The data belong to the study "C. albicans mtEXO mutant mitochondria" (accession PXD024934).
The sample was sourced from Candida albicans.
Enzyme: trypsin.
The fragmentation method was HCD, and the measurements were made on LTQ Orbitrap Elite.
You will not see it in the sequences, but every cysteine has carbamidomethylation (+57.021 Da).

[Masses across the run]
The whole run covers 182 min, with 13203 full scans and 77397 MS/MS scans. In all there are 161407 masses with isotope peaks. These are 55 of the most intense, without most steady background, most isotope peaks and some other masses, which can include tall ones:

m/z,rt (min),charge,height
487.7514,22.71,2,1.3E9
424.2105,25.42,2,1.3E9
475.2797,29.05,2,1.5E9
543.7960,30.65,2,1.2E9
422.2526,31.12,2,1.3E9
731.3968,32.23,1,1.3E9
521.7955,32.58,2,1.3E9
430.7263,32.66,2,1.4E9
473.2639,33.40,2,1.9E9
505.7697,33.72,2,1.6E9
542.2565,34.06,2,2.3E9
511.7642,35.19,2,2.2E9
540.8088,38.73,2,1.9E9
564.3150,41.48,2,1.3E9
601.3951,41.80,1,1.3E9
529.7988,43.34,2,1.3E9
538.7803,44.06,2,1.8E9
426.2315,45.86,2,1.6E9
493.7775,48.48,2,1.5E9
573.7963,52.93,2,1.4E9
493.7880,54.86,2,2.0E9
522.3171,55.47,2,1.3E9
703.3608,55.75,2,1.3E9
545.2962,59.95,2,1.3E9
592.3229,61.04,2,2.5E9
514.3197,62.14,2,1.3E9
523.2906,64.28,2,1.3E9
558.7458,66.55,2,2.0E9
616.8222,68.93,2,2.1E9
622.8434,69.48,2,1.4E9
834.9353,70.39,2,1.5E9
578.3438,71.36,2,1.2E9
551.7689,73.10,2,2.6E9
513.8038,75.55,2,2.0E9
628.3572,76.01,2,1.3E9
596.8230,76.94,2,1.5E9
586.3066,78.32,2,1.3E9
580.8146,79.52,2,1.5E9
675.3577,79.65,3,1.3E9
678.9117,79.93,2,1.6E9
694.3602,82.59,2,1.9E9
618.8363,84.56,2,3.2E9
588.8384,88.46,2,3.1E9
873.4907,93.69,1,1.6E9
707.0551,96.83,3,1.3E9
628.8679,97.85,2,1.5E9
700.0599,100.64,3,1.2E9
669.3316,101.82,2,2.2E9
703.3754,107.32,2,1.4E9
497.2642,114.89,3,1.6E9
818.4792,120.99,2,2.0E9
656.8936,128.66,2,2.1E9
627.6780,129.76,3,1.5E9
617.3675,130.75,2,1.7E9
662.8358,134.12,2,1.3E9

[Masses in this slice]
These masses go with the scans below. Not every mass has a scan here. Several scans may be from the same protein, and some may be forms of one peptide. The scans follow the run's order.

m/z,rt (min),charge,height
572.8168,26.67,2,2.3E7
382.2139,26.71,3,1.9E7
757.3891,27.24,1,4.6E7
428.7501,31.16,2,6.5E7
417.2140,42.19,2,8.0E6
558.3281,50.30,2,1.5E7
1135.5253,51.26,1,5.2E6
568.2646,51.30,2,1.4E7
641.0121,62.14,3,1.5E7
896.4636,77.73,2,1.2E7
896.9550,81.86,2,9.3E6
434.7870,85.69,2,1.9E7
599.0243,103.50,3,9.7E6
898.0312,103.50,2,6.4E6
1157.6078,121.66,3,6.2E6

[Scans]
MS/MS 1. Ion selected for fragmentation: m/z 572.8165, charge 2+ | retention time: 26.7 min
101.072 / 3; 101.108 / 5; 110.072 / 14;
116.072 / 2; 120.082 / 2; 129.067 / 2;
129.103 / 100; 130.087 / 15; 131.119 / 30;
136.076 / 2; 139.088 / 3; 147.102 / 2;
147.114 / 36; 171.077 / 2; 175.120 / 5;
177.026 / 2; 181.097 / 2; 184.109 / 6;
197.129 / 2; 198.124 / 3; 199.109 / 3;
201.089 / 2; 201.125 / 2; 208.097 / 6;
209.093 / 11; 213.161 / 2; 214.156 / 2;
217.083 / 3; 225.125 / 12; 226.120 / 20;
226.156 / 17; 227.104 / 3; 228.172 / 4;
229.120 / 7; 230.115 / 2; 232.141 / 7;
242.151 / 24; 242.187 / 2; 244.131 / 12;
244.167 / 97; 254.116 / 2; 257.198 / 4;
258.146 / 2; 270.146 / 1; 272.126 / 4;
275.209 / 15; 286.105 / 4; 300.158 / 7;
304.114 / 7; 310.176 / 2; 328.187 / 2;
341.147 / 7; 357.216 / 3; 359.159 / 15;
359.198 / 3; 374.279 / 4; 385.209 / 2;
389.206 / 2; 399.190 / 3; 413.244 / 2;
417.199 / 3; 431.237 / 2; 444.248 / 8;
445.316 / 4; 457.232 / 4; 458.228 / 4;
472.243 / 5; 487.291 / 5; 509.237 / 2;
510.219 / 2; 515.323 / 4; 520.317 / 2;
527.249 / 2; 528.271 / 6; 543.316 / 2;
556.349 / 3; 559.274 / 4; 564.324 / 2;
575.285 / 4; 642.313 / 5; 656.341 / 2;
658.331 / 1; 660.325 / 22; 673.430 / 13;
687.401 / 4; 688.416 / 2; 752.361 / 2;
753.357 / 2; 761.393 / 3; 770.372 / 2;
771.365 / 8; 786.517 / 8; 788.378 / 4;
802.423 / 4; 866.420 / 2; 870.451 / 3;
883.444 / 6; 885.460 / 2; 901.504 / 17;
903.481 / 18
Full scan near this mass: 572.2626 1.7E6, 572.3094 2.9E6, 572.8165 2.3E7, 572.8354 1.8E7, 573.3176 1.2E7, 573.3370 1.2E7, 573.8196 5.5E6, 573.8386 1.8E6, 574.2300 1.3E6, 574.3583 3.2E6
Proposed sequence: LQTDSIKDPK [99%]
Peak labels:
immonium Q: 101.07
immonium K: 101.11
y1-H2O: 129.10
y1-NH3: 130.09
y1: 147.11
a2: 214.16
b2-NH3: 225.13
y2-H2O: 226.16
b2: 242.15
y2: 244.17
TDS-H2O internal: 286.11
TDS internal: 304.11
IKD internal: 357.22
y3: 359.20
b7-NH3²⁺: 385.21
TDSI internal: 417.20
DSIK internal: 444.25
b4: 458.23
y4: 487.29
b5-H2O: 527.25
y6: 687.40
y8: 903.48
Probably mixed in: DKDIVEAVKK [z=2] - b2 244.13, y2 275.21, b3 359.16, y3 374.28, y4 445.32, b4 472.24, y6 673.43, y7 786.52

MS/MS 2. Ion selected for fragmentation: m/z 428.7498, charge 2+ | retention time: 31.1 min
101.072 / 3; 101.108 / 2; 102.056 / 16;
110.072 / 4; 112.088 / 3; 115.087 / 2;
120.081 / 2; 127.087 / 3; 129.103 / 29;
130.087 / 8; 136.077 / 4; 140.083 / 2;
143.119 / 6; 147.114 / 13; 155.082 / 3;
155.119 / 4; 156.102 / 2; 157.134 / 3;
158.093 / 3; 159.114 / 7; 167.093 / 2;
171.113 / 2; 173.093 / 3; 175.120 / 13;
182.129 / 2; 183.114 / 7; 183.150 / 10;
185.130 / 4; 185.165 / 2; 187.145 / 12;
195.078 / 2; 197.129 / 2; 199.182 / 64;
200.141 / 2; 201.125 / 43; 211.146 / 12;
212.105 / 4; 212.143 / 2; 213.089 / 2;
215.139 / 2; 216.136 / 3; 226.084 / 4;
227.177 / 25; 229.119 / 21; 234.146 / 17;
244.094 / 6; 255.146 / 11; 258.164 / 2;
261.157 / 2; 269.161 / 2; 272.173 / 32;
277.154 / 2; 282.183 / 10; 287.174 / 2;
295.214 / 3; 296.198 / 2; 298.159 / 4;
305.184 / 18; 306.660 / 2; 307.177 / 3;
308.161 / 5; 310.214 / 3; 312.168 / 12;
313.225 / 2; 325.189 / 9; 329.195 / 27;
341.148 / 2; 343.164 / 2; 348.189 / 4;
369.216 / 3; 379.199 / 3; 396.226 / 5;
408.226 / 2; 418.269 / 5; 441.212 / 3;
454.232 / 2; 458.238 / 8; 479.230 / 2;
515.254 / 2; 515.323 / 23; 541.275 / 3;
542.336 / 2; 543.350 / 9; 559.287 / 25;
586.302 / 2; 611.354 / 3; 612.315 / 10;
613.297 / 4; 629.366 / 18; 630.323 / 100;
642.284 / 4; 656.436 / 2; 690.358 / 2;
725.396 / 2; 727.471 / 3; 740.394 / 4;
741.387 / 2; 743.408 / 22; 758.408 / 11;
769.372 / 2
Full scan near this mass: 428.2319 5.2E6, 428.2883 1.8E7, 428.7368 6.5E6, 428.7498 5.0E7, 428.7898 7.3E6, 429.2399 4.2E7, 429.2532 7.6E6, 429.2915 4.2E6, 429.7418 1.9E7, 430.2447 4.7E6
Proposed sequence: LLATEGPR [99%]
Peak labels:
immonium E: 102.06
immonium R-NH3: 112.09
GP-CO internal: 127.09
GP internal: 155.08
LA-CO internal: 157.13
y1-NH3: 158.09
AT internal: 173.09
y1: 175.12
LA internal: 185.13
a2: 199.18
b2: 227.18
y2-NH3: 255.15
y2: 272.17
y6-H2O²⁺: 306.66
y3-NH3: 312.17
y3: 329.20
y4-NH3: 441.21
y4: 458.24
y5-H2O: 541.28
y5: 559.29
y6-H2O: 612.32
y6-NH3: 613.30
y6: 630.32
y7-H2O: 725.40
y7: 743.41
Probably mixed in: VENPIASK [z=2] - y1 147.11, b2 229.12, y2 234.15, y3 305.18, b3 343.16, y4 418.27, y5 515.32, y6 629.37, y7 758.41

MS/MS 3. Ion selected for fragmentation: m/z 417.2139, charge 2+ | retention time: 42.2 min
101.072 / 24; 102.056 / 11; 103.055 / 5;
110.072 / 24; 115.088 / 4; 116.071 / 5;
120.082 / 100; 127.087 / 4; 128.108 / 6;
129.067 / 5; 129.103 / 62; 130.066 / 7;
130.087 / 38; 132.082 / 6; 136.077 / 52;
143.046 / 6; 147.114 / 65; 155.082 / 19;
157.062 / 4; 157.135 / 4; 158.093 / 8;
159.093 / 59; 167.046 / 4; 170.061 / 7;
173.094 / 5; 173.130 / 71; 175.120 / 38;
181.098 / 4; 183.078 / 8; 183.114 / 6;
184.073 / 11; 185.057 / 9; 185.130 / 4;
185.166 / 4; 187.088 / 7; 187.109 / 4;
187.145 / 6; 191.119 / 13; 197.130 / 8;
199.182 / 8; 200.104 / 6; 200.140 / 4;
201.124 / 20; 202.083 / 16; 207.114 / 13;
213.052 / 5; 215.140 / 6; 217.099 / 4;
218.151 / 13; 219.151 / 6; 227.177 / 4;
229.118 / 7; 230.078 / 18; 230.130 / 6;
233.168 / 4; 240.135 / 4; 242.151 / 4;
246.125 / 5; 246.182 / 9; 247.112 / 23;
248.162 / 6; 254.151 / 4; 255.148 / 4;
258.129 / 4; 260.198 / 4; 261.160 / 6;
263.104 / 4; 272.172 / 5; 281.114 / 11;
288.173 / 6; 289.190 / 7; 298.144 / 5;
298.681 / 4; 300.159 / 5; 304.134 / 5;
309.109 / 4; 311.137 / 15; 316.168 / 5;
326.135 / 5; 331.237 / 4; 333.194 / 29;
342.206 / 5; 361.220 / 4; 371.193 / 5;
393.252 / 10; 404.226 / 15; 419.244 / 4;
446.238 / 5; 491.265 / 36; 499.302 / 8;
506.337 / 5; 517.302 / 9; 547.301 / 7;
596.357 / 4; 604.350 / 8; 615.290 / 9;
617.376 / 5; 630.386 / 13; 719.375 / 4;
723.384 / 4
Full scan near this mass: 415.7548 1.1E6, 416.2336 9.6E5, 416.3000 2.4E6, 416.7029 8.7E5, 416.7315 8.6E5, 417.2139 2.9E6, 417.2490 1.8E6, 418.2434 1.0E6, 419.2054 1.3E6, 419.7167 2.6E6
Proposed sequence: NDISAWK [99%]
Peak labels:
y1-H2O: 129.10
y1-NH3: 130.09
y1: 147.11
immonium W: 159.09
a2: 202.08
b2-NH3: 213.05
b2: 230.08
y2-NH3: 316.17
b3-NH3: 326.14
y2: 333.19
y4: 491.27
y5: 604.35
y6: 719.38

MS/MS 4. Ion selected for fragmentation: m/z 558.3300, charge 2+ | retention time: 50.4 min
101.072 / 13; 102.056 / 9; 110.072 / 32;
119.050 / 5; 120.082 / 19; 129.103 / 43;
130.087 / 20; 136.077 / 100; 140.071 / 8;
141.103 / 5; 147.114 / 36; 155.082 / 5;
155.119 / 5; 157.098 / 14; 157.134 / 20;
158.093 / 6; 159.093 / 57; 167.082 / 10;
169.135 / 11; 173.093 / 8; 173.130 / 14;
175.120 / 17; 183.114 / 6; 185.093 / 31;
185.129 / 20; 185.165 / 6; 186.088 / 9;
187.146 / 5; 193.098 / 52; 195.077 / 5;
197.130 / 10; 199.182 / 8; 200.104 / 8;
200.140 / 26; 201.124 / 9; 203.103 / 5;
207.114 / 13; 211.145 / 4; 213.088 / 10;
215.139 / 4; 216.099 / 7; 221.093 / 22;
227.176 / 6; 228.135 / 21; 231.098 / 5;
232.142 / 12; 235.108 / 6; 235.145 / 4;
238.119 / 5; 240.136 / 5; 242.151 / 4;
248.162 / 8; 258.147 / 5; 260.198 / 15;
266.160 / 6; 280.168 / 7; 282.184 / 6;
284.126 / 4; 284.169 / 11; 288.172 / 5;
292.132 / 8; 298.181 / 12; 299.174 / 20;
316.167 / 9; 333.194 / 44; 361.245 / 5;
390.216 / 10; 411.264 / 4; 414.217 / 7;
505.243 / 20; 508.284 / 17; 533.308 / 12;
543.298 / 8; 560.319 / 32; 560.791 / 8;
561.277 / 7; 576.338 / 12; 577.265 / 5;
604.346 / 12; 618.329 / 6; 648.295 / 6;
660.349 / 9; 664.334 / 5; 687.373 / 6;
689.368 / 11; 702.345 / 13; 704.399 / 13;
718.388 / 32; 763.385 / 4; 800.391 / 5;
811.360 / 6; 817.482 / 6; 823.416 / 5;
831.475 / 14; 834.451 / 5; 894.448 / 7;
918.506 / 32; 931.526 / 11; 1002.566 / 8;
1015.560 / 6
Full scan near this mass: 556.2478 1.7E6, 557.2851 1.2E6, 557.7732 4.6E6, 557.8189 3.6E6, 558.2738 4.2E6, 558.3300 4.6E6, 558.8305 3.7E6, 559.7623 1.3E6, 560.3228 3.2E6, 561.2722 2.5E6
Proposed sequence: IANIQSQLTK [90%]
Peak labels:
immonium Q: 101.07
y1-H2O: 129.10
y1-NH3: 130.09
y1: 147.11
a2: 157.13
b2: 185.13
y2: 248.16
b3: 299.17
y3: 361.25
y5: 576.34
y6-NH3: 687.37
y6: 704.40
y7: 817.48
y8: 931.53
y9: 1002.57
Probably mixed in: VPSINATVASR [z=2] - y1 175.12, b2 197.13, y5 533.31, y6 604.35, y7 718.39, y8 831.48, y9 918.51, y10 1015.56

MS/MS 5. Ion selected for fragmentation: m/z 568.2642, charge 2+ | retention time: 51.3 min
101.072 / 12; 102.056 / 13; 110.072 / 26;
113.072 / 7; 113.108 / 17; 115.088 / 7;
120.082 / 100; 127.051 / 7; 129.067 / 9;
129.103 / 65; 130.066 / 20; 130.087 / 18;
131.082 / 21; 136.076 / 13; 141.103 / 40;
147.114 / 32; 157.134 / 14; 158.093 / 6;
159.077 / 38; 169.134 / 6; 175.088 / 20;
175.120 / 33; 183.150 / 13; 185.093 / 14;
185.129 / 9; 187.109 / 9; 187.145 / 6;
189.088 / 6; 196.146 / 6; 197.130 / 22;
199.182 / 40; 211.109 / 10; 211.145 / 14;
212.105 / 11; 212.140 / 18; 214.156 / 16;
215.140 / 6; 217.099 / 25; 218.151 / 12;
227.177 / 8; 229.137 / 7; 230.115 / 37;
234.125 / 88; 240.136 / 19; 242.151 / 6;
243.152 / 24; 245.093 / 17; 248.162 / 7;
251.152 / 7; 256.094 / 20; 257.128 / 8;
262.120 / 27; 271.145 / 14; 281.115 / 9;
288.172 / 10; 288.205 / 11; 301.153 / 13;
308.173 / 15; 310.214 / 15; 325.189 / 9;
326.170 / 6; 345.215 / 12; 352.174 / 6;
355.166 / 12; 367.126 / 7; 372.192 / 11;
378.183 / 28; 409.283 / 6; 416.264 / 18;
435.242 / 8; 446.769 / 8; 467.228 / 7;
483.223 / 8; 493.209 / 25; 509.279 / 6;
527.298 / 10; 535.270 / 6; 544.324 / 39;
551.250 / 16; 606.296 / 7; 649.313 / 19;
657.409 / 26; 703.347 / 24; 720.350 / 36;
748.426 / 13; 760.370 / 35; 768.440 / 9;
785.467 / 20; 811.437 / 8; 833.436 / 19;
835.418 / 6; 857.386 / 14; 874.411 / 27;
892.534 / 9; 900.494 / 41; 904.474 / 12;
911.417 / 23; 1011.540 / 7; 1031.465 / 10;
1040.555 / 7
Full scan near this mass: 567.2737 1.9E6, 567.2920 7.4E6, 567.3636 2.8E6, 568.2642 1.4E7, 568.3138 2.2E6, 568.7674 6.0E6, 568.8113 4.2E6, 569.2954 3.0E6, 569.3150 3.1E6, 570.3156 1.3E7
Proposed sequence: NFNGPLDCAK [99%]
Peak labels:
immonium F: 120.08
y1-H2O: 129.10
y1-NH3: 130.09
y1: 147.11
y2: 218.15
a2: 234.13
b2-NH3: 245.09
b2: 262.12
y6²⁺: 352.17
y3: 378.18
y4: 493.21
y5: 606.30
y6: 703.35
y7: 760.37
y8-NH3: 857.39
y8: 874.41

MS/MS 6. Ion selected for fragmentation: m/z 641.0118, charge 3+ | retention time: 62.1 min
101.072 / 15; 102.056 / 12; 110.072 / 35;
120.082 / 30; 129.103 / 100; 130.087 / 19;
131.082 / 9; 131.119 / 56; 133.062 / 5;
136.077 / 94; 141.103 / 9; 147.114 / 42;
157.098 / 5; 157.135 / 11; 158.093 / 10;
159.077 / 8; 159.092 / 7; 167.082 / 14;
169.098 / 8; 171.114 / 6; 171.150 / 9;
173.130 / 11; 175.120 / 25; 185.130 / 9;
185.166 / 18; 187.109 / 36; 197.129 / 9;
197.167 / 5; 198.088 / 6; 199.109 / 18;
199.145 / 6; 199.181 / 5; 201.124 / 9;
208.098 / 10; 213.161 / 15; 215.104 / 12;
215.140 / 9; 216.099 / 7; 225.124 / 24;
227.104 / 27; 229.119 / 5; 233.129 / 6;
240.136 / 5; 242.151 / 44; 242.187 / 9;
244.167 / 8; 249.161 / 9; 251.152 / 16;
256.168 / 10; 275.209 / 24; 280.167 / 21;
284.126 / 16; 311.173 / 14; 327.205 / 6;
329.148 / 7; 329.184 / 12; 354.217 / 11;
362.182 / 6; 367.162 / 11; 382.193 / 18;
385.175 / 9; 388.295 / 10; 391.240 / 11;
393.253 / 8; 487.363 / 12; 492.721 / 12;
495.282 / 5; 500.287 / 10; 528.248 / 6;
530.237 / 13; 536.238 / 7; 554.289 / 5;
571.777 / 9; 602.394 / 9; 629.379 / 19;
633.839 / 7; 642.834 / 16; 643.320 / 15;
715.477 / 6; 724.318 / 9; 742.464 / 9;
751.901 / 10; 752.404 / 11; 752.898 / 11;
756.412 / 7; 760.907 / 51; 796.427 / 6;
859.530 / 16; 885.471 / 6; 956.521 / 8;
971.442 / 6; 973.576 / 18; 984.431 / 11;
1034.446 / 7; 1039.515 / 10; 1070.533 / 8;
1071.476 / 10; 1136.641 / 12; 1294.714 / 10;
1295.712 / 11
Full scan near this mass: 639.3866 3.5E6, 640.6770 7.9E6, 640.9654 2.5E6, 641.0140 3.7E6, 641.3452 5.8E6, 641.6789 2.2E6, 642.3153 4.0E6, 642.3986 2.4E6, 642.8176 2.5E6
Proposed sequence: LQSAPEGTYNGSLDVIKK as its M+1 isotope [99%]
Peak labels:
immonium Q: 101.07
immonium E: 102.06
y1-H2O: 129.10
y1-NH3: 130.09
immonium Y: 136.08
y1: 147.11
b2-NH3: 225.12
b2: 242.15
y2: 275.21
PEG internal: 284.13
b3-H2O: 311.17
b3: 329.18
SAPE internal: 385.18
y3: 388.30
y4: 487.36
y5: 602.39
y6: 715.48
y14-H2O²⁺: 751.90
y14-H2O²⁺ M+1: 752.40
y14²⁺: 760.91
y15²⁺: 796.43
y8: 859.53
y9: 973.58
y10: 1136.64
y12: 1294.71
y12 M+1: 1295.71

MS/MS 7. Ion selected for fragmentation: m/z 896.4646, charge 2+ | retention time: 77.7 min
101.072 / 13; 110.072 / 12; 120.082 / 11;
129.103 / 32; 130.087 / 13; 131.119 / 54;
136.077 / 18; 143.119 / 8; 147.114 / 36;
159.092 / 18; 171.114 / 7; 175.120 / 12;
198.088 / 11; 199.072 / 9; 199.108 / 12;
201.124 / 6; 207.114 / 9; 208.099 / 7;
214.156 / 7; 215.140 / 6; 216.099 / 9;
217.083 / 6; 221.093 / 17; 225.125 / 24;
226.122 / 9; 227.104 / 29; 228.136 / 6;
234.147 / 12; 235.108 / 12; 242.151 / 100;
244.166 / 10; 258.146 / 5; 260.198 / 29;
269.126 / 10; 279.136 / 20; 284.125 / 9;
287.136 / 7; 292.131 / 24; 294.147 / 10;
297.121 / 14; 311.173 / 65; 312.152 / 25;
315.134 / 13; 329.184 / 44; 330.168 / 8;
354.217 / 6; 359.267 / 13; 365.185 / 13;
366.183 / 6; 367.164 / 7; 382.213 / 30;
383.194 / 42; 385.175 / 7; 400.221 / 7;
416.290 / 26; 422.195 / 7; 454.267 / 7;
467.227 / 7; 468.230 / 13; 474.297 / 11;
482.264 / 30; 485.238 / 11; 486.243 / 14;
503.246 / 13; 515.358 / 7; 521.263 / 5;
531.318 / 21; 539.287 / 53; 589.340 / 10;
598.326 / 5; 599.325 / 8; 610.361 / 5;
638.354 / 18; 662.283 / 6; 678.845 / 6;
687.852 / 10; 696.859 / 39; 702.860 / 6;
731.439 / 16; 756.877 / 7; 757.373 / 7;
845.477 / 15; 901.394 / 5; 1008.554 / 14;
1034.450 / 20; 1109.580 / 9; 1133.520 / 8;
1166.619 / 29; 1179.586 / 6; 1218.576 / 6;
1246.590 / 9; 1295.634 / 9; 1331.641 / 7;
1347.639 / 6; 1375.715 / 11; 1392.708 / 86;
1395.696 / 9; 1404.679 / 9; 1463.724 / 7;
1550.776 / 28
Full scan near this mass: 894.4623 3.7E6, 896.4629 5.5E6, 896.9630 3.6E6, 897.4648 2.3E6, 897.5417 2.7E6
Proposed sequence: LQSAPEGTYNGSLDVIK [99%]
Peak labels:
immonium Q: 101.07
y1-H2O: 129.10
y1-NH3: 130.09
immonium Y: 136.08
y1: 147.11
QS-H2O internal: 198.09
PE-CO internal: 199.11
SL internal: 201.12
a2: 214.16
QS internal: 216.10
b2-NH3: 225.13
PE internal: 227.10
b2: 242.15
GSL internal: 258.15
y2: 260.20
QSA-H2O internal: 269.13
PEG internal: 284.13
QSA internal: 287.14
b3-H2O: 311.17
b3: 329.18
y3: 359.27
b4-H2O: 382.21
b4-NH3: 383.19
SAPE internal: 385.18
b4: 400.22
y4: 474.30
PEGTYN internal: 662.28
y13-H2O²⁺: 687.85
y13²⁺: 696.86
y7: 731.44
y8: 845.48
y10: 1109.58
y11: 1166.62
y13: 1392.71
y15: 1550.78

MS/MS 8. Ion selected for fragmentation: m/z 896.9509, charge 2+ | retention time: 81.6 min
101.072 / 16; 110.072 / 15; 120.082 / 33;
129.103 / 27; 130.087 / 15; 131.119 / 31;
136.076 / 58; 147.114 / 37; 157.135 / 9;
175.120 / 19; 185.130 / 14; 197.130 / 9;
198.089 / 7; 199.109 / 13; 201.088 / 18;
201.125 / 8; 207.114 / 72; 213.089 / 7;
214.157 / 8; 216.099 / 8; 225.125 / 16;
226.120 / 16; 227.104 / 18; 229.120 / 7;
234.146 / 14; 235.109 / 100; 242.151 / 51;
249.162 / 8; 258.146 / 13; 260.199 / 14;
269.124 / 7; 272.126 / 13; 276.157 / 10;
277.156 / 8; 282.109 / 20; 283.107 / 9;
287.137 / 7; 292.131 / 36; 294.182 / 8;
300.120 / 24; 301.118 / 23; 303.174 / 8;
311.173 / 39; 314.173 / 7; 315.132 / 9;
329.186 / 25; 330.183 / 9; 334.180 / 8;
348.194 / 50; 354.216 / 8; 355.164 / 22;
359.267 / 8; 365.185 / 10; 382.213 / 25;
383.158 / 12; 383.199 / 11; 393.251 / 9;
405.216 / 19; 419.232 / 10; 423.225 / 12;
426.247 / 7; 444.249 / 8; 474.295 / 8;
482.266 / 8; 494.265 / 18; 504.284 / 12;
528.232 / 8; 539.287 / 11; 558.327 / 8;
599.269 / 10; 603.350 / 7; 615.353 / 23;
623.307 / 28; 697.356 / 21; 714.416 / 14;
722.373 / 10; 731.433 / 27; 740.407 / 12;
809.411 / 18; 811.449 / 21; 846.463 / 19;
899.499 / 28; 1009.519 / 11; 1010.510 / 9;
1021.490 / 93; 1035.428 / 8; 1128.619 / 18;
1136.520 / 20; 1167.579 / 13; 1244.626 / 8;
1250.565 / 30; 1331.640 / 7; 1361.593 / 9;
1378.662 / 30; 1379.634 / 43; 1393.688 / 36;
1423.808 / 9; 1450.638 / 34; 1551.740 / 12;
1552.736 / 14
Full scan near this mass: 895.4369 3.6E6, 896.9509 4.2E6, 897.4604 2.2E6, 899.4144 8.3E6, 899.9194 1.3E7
Compared with scan 7, this peptide measures about 0.97 Da heavier. Shared peaks include that scan's b2, b3, y1, y2, y3, y4 and y7. Shifted by that mass, divided by the ion's charge: that scan's y8 to 846.46, y13 to 1393.69, y13²⁺ to 697.36.
Proposed sequence: LQSAPEGTYN[Deamidated]GSLDVIK [99%]
Peak labels:
immonium Q: 101.07
y1-H2O: 129.10
y1-NH3: 130.09
immonium Y: 136.08
y1: 147.11
a2: 214.16
b2-NH3: 225.13
b2: 242.15
GSL internal: 258.15
y2: 260.20
QSA-H2O internal: 269.12
QSA internal: 287.14
b3-H2O: 311.17
b3: 329.19
APEG internal: 355.16
y3: 359.27
b4-H2O: 382.21
b4-NH3: 383.20
y4: 474.30
y13²⁺: 697.36
y7-NH3: 714.42
y7: 731.43
y8: 846.46
y9: 1009.52
y13: 1393.69

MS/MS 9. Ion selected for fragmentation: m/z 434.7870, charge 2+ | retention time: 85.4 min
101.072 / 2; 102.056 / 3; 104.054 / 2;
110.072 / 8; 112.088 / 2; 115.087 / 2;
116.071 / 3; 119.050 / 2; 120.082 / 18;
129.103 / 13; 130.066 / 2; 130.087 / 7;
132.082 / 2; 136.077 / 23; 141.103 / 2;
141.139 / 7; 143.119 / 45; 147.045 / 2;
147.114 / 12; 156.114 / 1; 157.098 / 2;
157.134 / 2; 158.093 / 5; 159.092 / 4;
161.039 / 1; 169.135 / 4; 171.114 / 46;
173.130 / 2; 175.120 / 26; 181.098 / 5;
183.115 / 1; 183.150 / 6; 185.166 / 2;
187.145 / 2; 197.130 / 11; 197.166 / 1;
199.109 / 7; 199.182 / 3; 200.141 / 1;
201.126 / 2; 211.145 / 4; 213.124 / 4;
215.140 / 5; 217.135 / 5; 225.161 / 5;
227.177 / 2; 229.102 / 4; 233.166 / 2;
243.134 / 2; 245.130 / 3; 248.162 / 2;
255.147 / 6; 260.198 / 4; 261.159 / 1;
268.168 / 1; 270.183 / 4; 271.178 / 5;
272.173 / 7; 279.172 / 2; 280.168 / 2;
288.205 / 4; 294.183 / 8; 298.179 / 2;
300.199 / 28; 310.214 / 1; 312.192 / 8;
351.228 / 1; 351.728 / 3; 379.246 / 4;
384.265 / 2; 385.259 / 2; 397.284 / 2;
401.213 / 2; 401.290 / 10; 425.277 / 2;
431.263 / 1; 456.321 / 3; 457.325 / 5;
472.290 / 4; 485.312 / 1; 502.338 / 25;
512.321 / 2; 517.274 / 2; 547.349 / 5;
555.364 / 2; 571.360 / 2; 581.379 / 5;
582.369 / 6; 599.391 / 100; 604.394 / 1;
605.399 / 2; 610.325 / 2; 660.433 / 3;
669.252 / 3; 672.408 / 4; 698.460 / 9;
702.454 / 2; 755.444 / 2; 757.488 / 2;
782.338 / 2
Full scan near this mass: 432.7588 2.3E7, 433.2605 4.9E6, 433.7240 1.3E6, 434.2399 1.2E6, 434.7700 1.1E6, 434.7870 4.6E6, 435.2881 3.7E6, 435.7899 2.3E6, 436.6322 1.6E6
Proposed sequence: GLVPTLIR [99%]
Peak labels:
immonium R-NH3: 112.09
a2: 143.12
y1-NH3: 158.09
VP-CO internal: 169.14
b2: 171.11
y1: 175.12
PT-H2O internal: 181.10
TL-CO internal: 187.15
VP internal: 197.13
PT internal: 199.11
LI-CO internal: 199.18
TL internal: 215.14
LI internal: 227.18
b3: 270.18
y2-NH3: 271.18
VPT-H2O internal: 280.17
y2: 288.21
PTL-H2O internal: 294.18
VPT internal: 298.18
y5²⁺: 300.20
LVP internal: 310.21
PTL internal: 312.19
y3-NH3: 384.27
y3: 401.29
PTLI internal: 425.28
y4-NH3: 485.31
y4: 502.34
y5-H2O: 581.38
y5-NH3: 582.37
y5: 599.39
y6: 698.46

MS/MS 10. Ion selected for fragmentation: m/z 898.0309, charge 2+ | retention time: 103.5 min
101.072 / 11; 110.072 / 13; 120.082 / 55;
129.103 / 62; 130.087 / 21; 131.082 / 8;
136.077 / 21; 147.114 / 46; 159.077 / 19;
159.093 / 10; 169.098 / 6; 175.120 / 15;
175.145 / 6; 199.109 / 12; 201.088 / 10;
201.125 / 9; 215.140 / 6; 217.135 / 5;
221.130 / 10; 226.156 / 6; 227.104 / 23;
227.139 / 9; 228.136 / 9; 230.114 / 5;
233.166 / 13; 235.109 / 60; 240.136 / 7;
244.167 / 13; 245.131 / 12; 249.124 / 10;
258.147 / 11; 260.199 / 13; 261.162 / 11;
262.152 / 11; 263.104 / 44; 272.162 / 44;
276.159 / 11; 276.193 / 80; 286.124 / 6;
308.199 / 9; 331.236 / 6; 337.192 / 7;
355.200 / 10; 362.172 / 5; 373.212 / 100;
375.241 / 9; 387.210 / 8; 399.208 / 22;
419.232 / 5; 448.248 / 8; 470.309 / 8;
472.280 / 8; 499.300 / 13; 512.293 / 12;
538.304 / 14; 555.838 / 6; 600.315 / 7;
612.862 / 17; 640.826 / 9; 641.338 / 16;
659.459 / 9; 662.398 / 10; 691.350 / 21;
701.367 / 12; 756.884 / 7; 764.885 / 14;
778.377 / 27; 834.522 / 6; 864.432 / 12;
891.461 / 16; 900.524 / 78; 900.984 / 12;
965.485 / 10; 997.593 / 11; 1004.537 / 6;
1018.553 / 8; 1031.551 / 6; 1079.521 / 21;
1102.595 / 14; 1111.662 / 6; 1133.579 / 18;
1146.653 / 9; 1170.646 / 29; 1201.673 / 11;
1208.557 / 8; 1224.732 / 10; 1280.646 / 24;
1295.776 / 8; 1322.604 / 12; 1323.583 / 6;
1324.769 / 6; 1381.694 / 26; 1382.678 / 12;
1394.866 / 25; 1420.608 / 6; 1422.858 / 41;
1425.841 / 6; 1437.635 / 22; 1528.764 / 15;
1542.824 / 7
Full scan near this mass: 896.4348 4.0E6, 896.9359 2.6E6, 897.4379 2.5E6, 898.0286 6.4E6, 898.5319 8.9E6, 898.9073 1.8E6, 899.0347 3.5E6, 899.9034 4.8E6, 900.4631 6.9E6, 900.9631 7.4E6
Proposed sequence: ISLRPGPLYINVVPEK [99%]
Peak labels:
y1-H2O: 129.10
y1-NH3: 130.09
immonium Y: 136.08
y1: 147.11
b2: 201.13
y2-H2O: 258.15
y2: 276.16
y3-H2O: 355.20
y3: 373.21
b4: 470.31
y4: 472.28
b9²⁺: 499.30
b10²⁺: 555.84
b11²⁺: 612.86
b12²⁺: 662.40
b8: 834.52
b9: 997.59
b11: 1224.73
a13: 1394.87
b13: 1422.86

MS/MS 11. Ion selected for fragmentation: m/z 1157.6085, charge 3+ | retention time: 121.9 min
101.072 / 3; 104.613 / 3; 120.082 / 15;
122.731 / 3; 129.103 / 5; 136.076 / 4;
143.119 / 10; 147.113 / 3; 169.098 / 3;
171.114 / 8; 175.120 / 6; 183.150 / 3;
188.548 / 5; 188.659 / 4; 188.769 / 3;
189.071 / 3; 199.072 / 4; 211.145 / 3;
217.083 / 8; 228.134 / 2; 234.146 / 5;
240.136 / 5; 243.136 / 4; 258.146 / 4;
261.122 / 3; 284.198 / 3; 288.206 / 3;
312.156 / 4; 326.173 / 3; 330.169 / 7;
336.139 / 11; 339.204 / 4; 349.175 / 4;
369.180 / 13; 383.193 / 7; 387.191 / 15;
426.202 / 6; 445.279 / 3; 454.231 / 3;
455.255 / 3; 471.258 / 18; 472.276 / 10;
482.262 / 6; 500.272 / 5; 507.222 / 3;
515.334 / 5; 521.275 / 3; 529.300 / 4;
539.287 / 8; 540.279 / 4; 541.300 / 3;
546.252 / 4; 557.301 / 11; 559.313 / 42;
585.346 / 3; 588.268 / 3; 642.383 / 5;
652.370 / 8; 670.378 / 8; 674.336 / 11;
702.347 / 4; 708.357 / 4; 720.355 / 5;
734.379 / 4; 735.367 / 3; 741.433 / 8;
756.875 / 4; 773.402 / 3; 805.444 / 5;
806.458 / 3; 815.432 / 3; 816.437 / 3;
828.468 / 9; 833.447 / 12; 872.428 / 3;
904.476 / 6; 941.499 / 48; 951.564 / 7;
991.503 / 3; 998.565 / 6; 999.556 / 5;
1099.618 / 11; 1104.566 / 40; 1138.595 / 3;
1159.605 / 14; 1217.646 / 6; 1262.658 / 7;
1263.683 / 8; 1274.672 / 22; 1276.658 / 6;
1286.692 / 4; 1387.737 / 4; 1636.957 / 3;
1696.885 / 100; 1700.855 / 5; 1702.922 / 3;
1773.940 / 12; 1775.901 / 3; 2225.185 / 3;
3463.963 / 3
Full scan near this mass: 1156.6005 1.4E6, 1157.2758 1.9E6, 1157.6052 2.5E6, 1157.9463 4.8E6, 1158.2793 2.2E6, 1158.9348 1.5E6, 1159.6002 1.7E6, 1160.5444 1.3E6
Proposed sequence: unassigned

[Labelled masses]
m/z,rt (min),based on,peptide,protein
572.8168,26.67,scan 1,LQTDSIKDPK,YMC1
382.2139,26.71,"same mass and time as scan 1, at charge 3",LQTDSIKDPK,YMC1
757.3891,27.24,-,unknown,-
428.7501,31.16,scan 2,LLATEGPR,YMC1
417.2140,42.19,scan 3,NDISAWK,YMC1
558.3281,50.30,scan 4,IANIQSQLTK,HAS1
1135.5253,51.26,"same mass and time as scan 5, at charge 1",NFNGPLDCAK,YMC1
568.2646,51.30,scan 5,NFNGPLDCAK,YMC1
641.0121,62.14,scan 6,LQSAPEGTYNGSLDVIKK as its M+1 isotope,YMC1
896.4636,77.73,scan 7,LQSAPEGTYNGSLDVIK,YMC1
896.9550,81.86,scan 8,LQSAPEGTYN[Deamidated]GSLDVIK,YMC1
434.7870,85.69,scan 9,GLVPTLIR,YMC1
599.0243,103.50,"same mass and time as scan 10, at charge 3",ISLRPGPLYINVVPEK,HAS1
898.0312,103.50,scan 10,ISLRPGPLYINVVPEK,HAS1
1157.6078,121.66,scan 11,unknown,-

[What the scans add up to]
- Scans 1, 2, 3, 5, 6, 7, 8 and 9: 7 peptides of Mitochondrial thiamine pyrophosphate carrier 1 (YMC1, Q59WC2). These scans cover residues 45-70, 149-158, 172-179, 208-214 and 240-249 of its 299 residues.
- Scans 4 and 10: 2 peptides of ATP-dependent RNA helicase HAS1 (HAS1, Q5AK59). These scans cover residues 306-321 and 487-496 of its 565 residues.